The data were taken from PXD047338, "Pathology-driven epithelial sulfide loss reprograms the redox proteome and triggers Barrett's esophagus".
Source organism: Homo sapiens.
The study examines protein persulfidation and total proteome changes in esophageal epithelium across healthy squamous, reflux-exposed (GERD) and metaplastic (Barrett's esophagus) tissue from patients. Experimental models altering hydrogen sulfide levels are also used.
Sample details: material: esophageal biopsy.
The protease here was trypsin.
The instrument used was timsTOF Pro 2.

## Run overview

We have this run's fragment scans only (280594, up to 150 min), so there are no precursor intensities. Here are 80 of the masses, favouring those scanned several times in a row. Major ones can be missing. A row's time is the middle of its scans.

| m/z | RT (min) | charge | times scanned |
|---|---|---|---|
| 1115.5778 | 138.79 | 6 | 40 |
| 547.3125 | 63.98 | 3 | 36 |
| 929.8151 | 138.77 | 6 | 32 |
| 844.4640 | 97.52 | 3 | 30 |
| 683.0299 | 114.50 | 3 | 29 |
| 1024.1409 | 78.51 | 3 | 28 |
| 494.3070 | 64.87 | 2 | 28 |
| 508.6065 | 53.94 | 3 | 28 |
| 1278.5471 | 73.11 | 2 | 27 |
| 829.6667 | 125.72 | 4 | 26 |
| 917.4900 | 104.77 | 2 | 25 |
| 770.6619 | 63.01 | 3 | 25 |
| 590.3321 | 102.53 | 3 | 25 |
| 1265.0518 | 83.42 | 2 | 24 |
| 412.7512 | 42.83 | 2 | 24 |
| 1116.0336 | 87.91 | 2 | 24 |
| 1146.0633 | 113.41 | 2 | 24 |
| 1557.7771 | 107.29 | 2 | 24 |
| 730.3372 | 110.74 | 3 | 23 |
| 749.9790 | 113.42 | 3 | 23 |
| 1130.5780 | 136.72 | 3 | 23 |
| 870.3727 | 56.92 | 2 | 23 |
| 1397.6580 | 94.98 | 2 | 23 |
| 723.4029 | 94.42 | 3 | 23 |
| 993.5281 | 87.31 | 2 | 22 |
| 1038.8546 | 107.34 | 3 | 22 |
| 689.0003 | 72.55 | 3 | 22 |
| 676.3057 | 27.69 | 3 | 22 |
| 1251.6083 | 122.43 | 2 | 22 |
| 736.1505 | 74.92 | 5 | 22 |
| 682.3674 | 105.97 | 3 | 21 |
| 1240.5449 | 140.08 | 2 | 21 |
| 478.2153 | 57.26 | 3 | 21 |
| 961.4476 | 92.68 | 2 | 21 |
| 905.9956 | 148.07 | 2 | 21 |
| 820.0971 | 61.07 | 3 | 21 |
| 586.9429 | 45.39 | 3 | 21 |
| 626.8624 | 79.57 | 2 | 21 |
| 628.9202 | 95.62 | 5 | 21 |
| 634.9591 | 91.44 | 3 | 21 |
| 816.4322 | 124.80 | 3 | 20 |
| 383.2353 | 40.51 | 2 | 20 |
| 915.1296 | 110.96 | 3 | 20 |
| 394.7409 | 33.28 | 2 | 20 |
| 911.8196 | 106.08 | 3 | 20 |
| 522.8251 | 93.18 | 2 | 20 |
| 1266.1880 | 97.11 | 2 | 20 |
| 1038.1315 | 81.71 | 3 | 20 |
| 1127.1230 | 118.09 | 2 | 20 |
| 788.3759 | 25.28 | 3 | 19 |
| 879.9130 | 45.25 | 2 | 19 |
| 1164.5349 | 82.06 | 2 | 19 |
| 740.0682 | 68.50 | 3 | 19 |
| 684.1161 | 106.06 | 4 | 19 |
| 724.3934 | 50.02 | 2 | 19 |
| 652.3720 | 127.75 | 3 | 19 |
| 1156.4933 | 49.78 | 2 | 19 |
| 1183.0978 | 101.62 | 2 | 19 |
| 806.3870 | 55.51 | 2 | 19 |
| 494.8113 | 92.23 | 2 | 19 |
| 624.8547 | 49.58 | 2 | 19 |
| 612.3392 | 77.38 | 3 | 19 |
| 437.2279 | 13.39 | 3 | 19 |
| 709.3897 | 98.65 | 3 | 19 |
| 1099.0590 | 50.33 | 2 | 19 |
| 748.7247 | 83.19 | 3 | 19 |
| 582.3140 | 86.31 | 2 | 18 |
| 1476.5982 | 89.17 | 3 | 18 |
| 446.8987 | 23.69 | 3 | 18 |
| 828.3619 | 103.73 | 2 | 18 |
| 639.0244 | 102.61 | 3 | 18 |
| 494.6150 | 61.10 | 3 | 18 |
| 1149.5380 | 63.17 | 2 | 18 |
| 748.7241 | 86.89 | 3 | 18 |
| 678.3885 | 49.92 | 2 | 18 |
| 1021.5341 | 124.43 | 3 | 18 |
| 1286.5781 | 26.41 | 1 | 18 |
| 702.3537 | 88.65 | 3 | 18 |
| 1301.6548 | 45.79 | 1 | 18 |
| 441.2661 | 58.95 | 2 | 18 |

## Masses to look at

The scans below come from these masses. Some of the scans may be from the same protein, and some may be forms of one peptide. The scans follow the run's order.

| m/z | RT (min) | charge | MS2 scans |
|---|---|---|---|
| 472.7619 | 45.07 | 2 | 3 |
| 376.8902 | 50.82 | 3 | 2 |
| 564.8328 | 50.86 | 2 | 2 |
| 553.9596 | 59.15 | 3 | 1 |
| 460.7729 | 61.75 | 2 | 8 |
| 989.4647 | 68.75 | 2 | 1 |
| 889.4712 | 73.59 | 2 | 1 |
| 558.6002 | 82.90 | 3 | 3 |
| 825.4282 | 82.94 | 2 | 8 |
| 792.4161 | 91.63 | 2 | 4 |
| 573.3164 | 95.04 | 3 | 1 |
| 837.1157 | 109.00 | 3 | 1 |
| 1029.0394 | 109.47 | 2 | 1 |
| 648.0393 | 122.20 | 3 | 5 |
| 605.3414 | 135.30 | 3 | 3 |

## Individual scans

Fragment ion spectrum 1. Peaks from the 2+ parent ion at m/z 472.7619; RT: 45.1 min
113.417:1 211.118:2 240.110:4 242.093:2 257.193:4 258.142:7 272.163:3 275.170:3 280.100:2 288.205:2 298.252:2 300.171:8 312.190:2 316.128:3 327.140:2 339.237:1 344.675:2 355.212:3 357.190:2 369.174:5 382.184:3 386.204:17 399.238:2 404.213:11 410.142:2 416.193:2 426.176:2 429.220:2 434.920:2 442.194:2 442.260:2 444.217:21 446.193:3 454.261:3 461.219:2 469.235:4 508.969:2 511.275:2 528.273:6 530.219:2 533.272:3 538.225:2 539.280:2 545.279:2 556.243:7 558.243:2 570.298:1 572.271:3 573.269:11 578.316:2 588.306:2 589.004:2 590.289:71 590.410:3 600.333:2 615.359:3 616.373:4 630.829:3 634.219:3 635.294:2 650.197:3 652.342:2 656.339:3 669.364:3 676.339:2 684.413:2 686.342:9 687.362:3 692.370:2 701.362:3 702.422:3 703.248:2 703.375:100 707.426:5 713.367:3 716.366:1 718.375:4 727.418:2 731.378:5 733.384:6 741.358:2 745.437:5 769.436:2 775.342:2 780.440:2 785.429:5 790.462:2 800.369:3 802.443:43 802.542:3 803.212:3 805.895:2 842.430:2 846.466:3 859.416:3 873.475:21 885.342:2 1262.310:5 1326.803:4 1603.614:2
Ions assigned:
| m/z | ion |
|---|---|
| 275.170 | y2 |
| 404.213 | y3 |
| 590.289 | y4 |
| 703.375 | y5 |
| 802.443 | y6 |
| 873.475 | y7 |
| 258.142 | y2-NH3 |
| 386.204 | y3-H2O |
| 573.269 | y4-NH3 |
| 686.342 | y5-NH3 |
| 652.342 | b6-H2O |
| 300.171 | internal LW |
| 316.128 | internal WE |
| 399.238 | internal VLW |
Proposed sequence: AAVLWEQK, 99%

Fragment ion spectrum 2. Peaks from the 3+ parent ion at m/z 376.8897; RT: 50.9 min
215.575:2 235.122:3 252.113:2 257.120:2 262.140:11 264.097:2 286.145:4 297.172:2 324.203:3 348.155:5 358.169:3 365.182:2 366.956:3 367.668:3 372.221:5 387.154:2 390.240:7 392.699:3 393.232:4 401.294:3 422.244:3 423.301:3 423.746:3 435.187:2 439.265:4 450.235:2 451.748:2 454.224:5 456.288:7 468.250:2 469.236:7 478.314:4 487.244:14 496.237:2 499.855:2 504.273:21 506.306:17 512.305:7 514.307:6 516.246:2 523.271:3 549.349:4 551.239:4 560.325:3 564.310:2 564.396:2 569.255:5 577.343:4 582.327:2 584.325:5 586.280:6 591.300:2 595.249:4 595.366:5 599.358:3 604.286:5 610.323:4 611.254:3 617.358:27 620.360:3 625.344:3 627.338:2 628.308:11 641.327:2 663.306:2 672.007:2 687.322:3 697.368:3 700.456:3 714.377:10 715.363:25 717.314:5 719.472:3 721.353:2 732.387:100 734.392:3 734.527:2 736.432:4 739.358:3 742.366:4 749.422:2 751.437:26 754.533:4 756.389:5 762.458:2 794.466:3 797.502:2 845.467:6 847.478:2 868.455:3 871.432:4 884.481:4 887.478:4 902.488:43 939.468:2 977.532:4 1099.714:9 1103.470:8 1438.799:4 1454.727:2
Ions assigned:
| m/z | ion |
|---|---|
| 262.140 | y2 |
| 504.273 | y4 |
| 617.358 | y5 |
| 732.387 | y6 |
| 845.467 | y7 |
| 902.488 | y8 |
| 451.748 | y8^2+ |
| 512.305 | b5 |
| 372.221 | y3-H2O |
| 487.244 | y4-NH3 |
| 714.377 | y6-H2O |
| 715.363 | y6-NH3 |
| 884.481 | y8-H2O |
| 358.169 | internal NKD |
Proposed sequence: IIGIDLNKDK, 99%

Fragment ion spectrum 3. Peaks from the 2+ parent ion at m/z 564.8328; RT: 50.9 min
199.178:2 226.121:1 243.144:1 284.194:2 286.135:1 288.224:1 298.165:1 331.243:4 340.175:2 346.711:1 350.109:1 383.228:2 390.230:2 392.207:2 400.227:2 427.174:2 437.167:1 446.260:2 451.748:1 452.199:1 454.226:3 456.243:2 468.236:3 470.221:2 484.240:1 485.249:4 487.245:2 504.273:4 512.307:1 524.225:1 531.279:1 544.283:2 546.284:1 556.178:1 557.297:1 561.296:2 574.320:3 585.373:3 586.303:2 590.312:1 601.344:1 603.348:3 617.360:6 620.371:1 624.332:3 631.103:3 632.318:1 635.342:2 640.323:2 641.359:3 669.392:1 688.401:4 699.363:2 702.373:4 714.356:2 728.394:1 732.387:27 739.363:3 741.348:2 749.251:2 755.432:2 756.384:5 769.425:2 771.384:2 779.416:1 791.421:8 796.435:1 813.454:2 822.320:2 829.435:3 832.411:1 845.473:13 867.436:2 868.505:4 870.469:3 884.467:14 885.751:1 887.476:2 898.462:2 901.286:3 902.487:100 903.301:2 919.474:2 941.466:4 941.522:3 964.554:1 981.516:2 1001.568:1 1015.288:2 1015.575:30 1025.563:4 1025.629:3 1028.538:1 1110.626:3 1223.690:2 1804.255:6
The same neutral mass as scan 2, in a different charge state and at about the same time. Recurring here: that scan's b5, y4, y5, y6, y7, y8 and y8^2+.
Ions assigned:
| m/z | ion |
|---|---|
| 390.230 | y3 |
| 504.273 | y4 |
| 617.360 | y5 |
| 732.387 | y6 |
| 845.473 | y7 |
| 902.487 | y8 |
| 451.748 | y8^2+ |
| 1015.575 | y9 |
| 284.194 | b3 |
| 512.307 | b5 |
| 487.245 | y4-NH3 |
| 884.467 | y8-H2O |
| 964.554 | b9-H2O |
| 199.178 | a2 |
| 243.144 | internal NK |
| 456.243 | internal IDLN |
Proposed sequence: IIGIDLNKDK, 99%

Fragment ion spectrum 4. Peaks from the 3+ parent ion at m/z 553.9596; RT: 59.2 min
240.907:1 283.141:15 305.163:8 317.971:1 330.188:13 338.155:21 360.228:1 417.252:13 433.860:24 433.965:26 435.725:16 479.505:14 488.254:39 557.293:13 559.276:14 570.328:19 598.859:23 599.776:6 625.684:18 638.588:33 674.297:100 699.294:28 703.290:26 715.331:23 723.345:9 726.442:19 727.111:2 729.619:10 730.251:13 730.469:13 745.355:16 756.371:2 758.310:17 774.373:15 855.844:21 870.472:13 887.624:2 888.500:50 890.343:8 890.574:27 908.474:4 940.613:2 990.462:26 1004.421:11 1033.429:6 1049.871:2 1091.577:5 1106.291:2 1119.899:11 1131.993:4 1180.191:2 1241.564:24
Ions assigned: none made
Proposed sequence: not identified

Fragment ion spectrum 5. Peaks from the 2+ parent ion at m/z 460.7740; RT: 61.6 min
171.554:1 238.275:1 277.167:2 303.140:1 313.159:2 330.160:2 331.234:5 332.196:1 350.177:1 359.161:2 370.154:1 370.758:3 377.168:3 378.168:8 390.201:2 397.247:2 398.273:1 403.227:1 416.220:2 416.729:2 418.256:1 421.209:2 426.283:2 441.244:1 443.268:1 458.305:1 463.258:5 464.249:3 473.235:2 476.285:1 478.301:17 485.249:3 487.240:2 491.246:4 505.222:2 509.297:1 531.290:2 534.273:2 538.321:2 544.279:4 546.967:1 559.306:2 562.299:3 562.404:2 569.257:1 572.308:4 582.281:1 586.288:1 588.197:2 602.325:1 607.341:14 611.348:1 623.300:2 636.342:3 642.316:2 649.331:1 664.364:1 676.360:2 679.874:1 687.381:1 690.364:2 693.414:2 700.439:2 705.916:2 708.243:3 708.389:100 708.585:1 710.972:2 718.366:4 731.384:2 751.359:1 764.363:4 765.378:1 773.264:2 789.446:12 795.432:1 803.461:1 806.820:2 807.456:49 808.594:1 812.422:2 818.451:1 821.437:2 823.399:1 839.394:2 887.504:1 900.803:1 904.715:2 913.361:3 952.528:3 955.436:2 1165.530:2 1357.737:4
Ions assigned:
| m/z | ion |
|---|---|
| 331.234 | y3 |
| 478.301 | y4 |
| 607.341 | y5 |
| 708.389 | y6 |
| 807.456 | y7 |
| 789.446 | y7-H2O |
| 572.308 | b5-H2O |
| 332.196 | internal FLA |
| 390.201 | internal EFL |
| 491.246 | internal TEFL |
Proposed sequence: LVTEFLAK, 99%

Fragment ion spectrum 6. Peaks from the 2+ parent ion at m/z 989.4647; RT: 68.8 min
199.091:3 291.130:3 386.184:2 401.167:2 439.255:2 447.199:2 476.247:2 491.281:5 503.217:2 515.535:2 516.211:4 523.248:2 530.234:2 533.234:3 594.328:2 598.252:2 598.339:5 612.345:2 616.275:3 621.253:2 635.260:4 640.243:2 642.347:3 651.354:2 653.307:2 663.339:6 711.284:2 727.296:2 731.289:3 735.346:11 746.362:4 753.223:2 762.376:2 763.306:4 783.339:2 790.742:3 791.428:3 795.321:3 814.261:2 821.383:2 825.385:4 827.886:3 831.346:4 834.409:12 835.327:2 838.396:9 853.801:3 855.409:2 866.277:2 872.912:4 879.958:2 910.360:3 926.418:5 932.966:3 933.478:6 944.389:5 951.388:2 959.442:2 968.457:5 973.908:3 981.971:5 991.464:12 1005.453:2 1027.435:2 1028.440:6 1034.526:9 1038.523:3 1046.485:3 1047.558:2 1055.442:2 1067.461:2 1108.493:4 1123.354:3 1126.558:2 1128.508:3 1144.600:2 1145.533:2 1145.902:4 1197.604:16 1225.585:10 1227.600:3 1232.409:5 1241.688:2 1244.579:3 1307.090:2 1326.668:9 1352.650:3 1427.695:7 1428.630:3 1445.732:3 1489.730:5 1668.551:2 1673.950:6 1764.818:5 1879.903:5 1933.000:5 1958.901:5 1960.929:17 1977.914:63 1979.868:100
Ions assigned:
| m/z | ion |
|---|---|
| 491.281 | y5 |
| 735.346 | y7 |
| 834.409 | y8 |
| 933.478 | y9 |
| 1034.526 | y10 |
| 1197.604 | y11 |
| 1427.695 | y13 |
| 838.396 | y15^2+ |
| 944.389 | b8 |
| 872.912 | y16-H2O^2+ |
| 533.234 | b5-H2O |
| 635.260 | b6-NH3 |
| 763.306 | b7-H2O |
| 1027.435 | b9-H2O |
| 1225.585 | b11-H2O |
| 1977.914 | prec |
Proposed sequence: NTSTFTEYTVVDESSVAK, 99%

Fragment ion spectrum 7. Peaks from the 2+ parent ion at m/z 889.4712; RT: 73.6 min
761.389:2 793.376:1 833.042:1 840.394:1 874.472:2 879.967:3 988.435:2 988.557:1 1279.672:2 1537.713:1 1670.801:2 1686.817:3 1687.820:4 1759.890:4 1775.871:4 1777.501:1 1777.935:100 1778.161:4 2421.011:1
Ions assigned:
| m/z | ion |
|---|---|
| 761.389 | y7 |
| 874.472 | y8 |
| 1777.935 | prec |
Proposed sequence: KISEGFELLNSGQSIR, 60%

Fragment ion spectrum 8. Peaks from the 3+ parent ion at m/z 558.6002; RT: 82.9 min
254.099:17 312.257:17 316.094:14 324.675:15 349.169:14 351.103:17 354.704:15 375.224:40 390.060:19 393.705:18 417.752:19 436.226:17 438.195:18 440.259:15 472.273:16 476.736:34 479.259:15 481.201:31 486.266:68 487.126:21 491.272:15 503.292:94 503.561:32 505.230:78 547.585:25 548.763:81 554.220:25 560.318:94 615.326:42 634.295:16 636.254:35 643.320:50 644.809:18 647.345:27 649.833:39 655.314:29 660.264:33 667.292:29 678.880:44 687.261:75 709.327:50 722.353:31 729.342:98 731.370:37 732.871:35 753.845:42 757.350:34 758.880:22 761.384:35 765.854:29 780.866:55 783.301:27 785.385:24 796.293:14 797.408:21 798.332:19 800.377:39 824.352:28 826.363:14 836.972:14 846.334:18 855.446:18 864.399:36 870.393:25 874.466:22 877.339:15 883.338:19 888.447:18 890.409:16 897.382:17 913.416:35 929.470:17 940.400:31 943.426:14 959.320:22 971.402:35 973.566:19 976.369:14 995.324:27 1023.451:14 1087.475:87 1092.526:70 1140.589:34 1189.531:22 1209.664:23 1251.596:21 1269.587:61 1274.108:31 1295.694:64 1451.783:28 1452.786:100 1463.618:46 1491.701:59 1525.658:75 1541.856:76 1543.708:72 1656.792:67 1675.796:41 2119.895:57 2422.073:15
Ions assigned:
| m/z | ion |
|---|---|
| 503.292 | y4 |
| 560.318 | y5 |
| 647.345 | y6 |
| 761.384 | y7 |
| 874.466 | y8 |
| 780.866 | y14^2+ |
| 687.261 | b6 |
| 913.416 | b8 |
| 486.266 | y4-NH3 |
| 1543.708 | y14-NH3 |
Proposed sequence: ISEGFELLNSGQSIR + an aluminium ion in place of three protons (+23.958 Da) (site open), 90%

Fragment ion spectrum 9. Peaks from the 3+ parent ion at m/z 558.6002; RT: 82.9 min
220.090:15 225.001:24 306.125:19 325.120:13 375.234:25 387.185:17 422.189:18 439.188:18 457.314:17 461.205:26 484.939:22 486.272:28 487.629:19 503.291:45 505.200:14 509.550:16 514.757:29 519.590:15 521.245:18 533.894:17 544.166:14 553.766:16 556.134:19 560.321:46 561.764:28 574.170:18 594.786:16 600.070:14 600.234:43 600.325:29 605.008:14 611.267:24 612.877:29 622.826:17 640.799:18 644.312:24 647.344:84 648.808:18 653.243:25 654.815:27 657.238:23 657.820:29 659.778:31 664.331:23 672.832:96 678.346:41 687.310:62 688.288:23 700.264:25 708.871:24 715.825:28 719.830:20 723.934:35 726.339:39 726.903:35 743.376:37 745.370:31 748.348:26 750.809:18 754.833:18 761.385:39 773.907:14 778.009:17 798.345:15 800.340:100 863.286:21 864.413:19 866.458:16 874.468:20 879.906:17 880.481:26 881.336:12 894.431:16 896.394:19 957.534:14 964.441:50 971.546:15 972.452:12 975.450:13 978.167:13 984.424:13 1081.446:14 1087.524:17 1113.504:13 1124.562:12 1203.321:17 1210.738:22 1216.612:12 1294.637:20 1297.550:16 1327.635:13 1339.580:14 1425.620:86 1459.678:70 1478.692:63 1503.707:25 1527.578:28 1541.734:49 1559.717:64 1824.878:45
The same precursor as scan 8 and at about the same time. A modification may sit on another residue here, which would move the fragments between the two sites. The peaks in common include scan 8's y4, y6, y7 and y8.
Ions assigned:
| m/z | ion |
|---|---|
| 375.234 | y3 |
| 503.291 | y4 |
| 647.344 | y6 |
| 761.385 | y7 |
| 874.468 | y8 |
| 644.312 | y11^2+ |
| 672.832 | y12^2+ |
| 387.185 | b4 |
| 800.340 | b7 |
| 486.272 | y4-NH3 |
| 743.376 | y7-H2O |
Proposed sequence: ISEGFELLNSGQSIR with an aluminium ion in place of three protons (+23.958 Da); the site is not settled, 90%

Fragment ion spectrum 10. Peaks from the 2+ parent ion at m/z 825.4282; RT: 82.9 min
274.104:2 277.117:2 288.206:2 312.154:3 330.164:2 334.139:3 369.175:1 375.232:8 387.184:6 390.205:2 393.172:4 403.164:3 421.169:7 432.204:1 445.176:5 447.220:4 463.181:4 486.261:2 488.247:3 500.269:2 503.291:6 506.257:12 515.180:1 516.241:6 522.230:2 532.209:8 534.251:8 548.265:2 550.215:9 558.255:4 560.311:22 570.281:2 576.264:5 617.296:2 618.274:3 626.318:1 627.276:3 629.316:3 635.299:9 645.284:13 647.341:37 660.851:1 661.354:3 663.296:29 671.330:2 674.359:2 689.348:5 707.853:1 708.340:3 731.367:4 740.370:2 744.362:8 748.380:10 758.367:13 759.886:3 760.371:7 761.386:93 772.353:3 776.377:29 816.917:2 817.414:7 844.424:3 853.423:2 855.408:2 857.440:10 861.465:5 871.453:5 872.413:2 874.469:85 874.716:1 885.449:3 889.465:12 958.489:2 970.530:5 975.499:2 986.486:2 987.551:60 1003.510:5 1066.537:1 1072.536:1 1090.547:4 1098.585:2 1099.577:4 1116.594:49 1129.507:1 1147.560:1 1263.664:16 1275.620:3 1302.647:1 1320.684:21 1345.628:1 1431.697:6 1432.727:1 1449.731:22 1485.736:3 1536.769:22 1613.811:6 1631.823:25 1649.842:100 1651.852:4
Relative to scan 8, this peptide measures about 23.94 Da lighter. Shared peaks include that scan's y4, y5, y6, y7 and y8. Moved by the same mass: scan 8's b8 to 889.465.
Ions assigned:
| m/z | ion |
|---|---|
| 288.206 | y2 |
| 375.232 | y3 |
| 503.291 | y4 |
| 560.311 | y5 |
| 647.341 | y6 |
| 761.386 | y7 |
| 874.469 | y8 |
| 987.551 | y9 |
| 1116.594 | y10 |
| 1263.664 | y11 |
| 1320.684 | y12 |
| 660.851 | y12^2+ |
| 1449.731 | y13 |
| 1536.769 | y14 |
| 330.164 | b3 |
| 387.184 | b4 |
| 534.251 | b5 |
| 663.296 | b6 |
| 776.377 | b7 |
| 889.465 | b8 |
| 1003.510 | b9 |
| 1090.547 | b10 |
| 1147.560 | b11 |
| 1275.620 | b12 |
| 486.261 | y4-NH3 |
| 744.362 | y7-NH3 |
| 857.440 | y8-NH3 |
| 970.530 | y9-NH3 |
| 1098.585 | y10-H2O |
| 1099.577 | y10-NH3 |
| 1431.697 | y13-H2O |
| 759.886 | y14-H2O^2+ |
| 760.371 | y14-NH3^2+ |
| 312.154 | b3-H2O |
| 369.175 | b4-H2O |
| 516.241 | b5-H2O |
| 645.284 | b6-H2O |
| 758.367 | b7-H2O |
| 871.453 | b8-H2O |
| 986.486 | b9-NH3 |
| 1072.536 | b10-H2O |
| 1345.628 | b13-NH3 |
| 506.257 | a5 |
| 635.299 | a6 |
| 748.380 | a7 |
| 861.465 | a8 |
| 816.917 | prec-NH3^2+ |
| 1649.842 | prec |
| 274.104 | internal SEG |
| 277.117 | internal FE |
| 334.139 | internal EGF |
| 421.169 | internal SEGF |
| 447.220 | internal GFEL |
| 463.181 | internal EGFE |
Proposed sequence: ISEGFELLNSGQSIR, 99%

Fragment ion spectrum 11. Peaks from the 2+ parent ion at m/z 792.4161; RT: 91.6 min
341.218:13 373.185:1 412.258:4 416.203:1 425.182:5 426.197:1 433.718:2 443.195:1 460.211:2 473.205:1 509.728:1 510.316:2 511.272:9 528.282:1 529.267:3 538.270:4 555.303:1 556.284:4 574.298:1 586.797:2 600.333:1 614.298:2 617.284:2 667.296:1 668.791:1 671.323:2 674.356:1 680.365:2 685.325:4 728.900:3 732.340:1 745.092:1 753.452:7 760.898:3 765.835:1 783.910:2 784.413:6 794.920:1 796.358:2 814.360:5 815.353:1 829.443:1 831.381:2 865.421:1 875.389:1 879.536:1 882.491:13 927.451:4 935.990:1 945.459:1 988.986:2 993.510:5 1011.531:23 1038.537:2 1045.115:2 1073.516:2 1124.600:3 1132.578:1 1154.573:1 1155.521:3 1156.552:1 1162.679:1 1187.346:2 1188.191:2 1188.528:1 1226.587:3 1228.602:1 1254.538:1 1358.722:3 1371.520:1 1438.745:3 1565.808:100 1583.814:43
Ions assigned:
| m/z | ion |
|---|---|
| 341.218 | y3 |
| 412.258 | y4 |
| 753.452 | y7 |
| 882.491 | y8 |
| 1011.531 | y9 |
| 1124.600 | y10 |
| 1358.722 | y12 |
| 373.185 | b3 |
| 460.211 | b4 |
| 831.381 | b7 |
| 1073.516 | b9 |
| 993.510 | y9-H2O |
| 1438.745 | y13-NH3 |
| 443.195 | b4-NH3 |
| 555.303 | b5-H2O |
| 556.284 | b5-NH3 |
| 685.325 | b6-NH3 |
| 814.360 | b7-NH3 |
| 927.451 | b8-NH3 |
| 1154.573 | b10-H2O |
| 1226.587 | b11-NH3 |
| 783.910 | prec-NH3^2+ |
Proposed sequence: QPFSIEEIEVAPPK, 99%

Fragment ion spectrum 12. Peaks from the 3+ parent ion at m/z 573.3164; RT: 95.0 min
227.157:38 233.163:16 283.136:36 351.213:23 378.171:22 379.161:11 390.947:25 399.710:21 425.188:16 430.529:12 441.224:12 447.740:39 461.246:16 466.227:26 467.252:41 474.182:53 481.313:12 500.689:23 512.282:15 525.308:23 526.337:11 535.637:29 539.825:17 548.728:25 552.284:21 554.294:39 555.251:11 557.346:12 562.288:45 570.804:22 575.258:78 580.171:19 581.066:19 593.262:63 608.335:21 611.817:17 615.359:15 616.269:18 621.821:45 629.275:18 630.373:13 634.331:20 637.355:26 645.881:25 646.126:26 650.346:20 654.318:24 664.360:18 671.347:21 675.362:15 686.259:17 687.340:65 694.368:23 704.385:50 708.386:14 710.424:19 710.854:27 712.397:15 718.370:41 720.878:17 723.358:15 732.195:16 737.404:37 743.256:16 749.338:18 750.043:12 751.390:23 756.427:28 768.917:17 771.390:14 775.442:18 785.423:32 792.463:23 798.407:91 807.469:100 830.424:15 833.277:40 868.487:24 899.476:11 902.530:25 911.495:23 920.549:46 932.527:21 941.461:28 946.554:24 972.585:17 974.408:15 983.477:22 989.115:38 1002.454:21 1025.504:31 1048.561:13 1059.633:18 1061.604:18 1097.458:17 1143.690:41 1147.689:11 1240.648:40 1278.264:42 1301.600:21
Ions assigned:
| m/z | ion |
|---|---|
| 708.386 | y6 |
| 807.469 | y7 |
| 920.549 | y8 |
| 798.407 | b7 |
| 399.710 | b7^2+ |
| 911.495 | b8 |
| 1240.648 | b11 |
| 694.368 | b12^2+ |
| 902.530 | y8-H2O |
| 555.251 | b5-H2O |
| 447.740 | b8-NH3^2+ |
| 611.817 | b11-H2O^2+ |
Proposed sequence: SRDDVPKLVTEFLAK, 90%

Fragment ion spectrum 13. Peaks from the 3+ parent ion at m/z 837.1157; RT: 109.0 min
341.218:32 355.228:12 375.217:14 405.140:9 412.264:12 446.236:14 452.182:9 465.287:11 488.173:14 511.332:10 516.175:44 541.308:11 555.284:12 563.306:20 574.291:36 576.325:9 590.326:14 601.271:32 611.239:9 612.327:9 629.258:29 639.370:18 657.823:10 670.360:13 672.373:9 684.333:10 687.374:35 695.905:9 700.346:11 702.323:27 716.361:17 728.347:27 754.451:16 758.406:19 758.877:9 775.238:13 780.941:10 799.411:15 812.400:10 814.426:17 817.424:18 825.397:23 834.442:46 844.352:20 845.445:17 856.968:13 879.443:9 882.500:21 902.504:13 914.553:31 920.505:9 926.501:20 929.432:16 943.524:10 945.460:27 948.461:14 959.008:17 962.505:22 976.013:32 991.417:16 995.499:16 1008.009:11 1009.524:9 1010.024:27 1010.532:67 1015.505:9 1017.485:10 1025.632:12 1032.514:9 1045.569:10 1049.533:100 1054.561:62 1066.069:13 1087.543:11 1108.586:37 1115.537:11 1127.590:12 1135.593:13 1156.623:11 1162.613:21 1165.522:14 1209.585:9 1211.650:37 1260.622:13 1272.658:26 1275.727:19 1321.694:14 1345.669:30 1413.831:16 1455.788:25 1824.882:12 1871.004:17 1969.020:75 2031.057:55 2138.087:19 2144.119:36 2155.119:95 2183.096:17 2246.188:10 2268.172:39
Relative to scan 1, the neutral mass is about 1564.82 Da heavier. Shifted by that mass: scan 1's y3 to 1969.020 (y17 here), y4 to 2155.119 (y18 here), y5 to 2268.172 (y19 here).
Ions assigned:
| m/z | ion |
|---|---|
| 341.218 | y3 |
| 511.332 | y5 |
| 882.500 | y8 |
| 1211.650 | y11 |
| 1455.788 | y13 |
| 920.505 | y16^2+ |
| 1969.020 | y17 |
| 2155.119 | y18 |
| 2268.172 | y19 |
| 355.228 | b4 |
| 541.308 | b5 |
| 670.360 | b6 |
| 926.501 | b8 |
| 1054.561 | b9 |
| 576.325 | b10^2+ |
| 814.426 | b14^2+ |
| 1049.533 | b18^2+ |
| 976.013 | y17-H2O^2+ |
| 2138.087 | y18-NH3 |
Proposed sequence: AAVLWEQKQPFSIEEIEVAPPK, 99%

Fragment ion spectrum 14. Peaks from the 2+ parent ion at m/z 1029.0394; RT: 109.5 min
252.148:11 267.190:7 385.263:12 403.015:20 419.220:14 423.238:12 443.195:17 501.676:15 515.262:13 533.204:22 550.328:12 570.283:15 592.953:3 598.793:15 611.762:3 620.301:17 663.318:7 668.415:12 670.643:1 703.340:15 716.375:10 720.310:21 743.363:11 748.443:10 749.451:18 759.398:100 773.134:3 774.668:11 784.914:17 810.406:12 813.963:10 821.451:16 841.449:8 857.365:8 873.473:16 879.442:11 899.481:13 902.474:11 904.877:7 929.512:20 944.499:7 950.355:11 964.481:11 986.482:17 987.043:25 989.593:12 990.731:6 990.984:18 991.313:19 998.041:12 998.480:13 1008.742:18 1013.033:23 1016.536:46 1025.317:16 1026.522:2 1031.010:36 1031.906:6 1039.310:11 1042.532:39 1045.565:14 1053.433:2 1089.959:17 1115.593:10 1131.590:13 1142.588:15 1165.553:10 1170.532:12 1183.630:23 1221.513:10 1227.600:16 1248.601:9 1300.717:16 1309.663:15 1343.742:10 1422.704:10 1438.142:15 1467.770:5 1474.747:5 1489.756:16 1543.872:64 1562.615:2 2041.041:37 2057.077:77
Ions assigned: none made
Proposed sequence: not identified

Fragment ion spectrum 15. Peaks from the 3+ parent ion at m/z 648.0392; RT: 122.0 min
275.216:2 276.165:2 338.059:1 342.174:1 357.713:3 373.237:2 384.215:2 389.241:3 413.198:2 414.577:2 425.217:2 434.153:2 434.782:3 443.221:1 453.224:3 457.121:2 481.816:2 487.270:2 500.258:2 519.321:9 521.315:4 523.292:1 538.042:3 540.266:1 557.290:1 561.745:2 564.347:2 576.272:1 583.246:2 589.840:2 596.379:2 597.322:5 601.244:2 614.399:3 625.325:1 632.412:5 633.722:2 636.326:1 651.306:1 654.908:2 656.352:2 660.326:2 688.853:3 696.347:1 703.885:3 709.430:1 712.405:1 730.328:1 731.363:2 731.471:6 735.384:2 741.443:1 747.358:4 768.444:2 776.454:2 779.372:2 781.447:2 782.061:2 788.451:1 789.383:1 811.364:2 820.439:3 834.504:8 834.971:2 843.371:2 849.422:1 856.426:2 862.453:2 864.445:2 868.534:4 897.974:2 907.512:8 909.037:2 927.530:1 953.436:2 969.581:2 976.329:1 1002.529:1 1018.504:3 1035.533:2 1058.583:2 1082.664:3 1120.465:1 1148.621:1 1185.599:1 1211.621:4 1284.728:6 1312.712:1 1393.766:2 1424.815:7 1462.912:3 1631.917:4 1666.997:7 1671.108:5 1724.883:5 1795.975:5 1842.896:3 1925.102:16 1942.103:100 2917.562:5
Ions assigned:
| m/z | ion |
|---|---|
| 519.321 | y4 |
| 632.412 | y5 |
| 731.471 | y6 |
| 868.534 | y7 |
| 434.782 | y7^2+ |
| 969.581 | y8 |
| 1082.664 | y9 |
| 776.454 | y13^2+ |
| 907.512 | y15^2+ |
| 276.165 | b2 |
| 747.358 | b6 |
| 487.270 | b8^2+ |
| 1211.621 | b10 |
| 712.405 | b12^2+ |
| 1795.975 | b15 |
| 730.328 | b6-NH3 |
| 597.322 | b10-H2O^2+ |
| 703.885 | b12-NH3^2+ |
| 1942.103 | prec |
Proposed sequence: KFDLDQLITHVLPFKK, 99%

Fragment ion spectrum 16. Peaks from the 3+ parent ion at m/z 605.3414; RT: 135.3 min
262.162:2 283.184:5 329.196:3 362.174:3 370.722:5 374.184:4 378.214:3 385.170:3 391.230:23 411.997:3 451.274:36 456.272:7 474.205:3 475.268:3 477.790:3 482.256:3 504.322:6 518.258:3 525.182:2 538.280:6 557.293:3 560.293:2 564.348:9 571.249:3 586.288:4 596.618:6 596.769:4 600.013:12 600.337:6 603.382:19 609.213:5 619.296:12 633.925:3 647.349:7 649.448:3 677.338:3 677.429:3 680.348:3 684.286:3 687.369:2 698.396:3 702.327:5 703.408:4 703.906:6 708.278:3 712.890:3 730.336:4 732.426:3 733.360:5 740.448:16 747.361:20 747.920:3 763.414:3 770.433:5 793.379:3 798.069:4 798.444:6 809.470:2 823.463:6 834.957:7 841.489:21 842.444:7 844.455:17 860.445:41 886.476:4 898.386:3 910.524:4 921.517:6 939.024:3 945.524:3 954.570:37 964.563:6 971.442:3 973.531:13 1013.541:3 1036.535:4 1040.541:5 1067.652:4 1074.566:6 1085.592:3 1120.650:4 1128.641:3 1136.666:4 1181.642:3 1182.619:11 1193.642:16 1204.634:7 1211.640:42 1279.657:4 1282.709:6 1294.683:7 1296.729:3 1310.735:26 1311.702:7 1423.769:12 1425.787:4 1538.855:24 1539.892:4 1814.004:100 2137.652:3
Compared with scan 15, the neutral mass is about 128.09 Da lighter. Shared peaks include that scan's b6 and b10. Shifted by that mass: that scan's y4 to 391.230 (y3 here), y5 to 504.322 (y4 here), y6 to 603.382 (y5 here), y7 to 740.448 (y6 here), y8 to 841.489 (y7 here).
Ions assigned:
| m/z | ion |
|---|---|
| 391.230 | y3 |
| 504.322 | y4 |
| 603.382 | y5 |
| 740.448 | y6 |
| 370.722 | y6^2+ |
| 841.489 | y7 |
| 954.570 | y8 |
| 477.790 | y8^2+ |
| 1067.652 | y9 |
| 1310.735 | y11 |
| 1538.855 | y13 |
| 619.296 | b5 |
| 747.361 | b6 |
| 374.184 | b6^2+ |
| 860.445 | b7 |
| 973.531 | b8 |
| 1074.566 | b9 |
| 1211.640 | b10 |
| 1423.769 | b12 |
| 823.463 | y7-H2O |
| 703.408 | y12-H2O^2+ |
| 703.906 | y12-NH3^2+ |
| 834.957 | y14-NH3^2+ |
| 730.336 | b6-NH3 |
| 842.444 | b7-H2O |
| 1193.642 | b10-H2O |
| 647.349 | b11-NH3^2+ |
| 1814.004 | prec |
Proposed sequence: KFDLDQLITHVLPFK, 99%

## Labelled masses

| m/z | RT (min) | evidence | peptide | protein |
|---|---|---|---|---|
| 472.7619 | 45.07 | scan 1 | AAVLWEQK | ADH7 |
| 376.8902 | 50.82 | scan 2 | IIGIDLNKDK | ADH7 |
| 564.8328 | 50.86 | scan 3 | IIGIDLNKDK | ADH7 |
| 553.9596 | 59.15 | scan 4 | unassigned | - |
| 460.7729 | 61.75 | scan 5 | LVTEFLAK | ADH7 |
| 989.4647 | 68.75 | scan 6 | NTSTFTEYTVVDESSVAK | ADH7 |
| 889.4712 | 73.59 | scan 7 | KISEGFELLNSGQSIR (uncertain) | ADH7, if the peptide is right |
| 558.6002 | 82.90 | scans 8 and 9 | ISEGFELLNSGQSIR with an aluminium ion in place of three protons (+23.958 Da); the site is not settled | ADH7 |
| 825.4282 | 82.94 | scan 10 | ISEGFELLNSGQSIR | ADH7 |
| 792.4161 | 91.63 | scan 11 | QPFSIEEIEVAPPK | ADH7 |
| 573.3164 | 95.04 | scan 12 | SRDDVPKLVTEFLAK | ADH7 |
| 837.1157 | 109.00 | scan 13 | AAVLWEQKQPFSIEEIEVAPPK | ADH7 |
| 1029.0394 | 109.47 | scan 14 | unassigned | - |
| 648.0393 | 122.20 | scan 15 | KFDLDQLITHVLPFKK | ADH7 |
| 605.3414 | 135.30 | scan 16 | KFDLDQLITHVLPFK | ADH7 |

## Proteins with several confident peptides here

- Scans 1, 2, 3, 5, 6, 8, 9, 10, 11, 12, 13, 15 and 16: 10 peptides of All-trans-retinol dehydrogenase [NAD(+)] ADH7 (ADH7, P40394). These scans cover residues 24-45, 154-171, 231-240 and 336-381 of its 386 residues. Scan 7 may belong here too.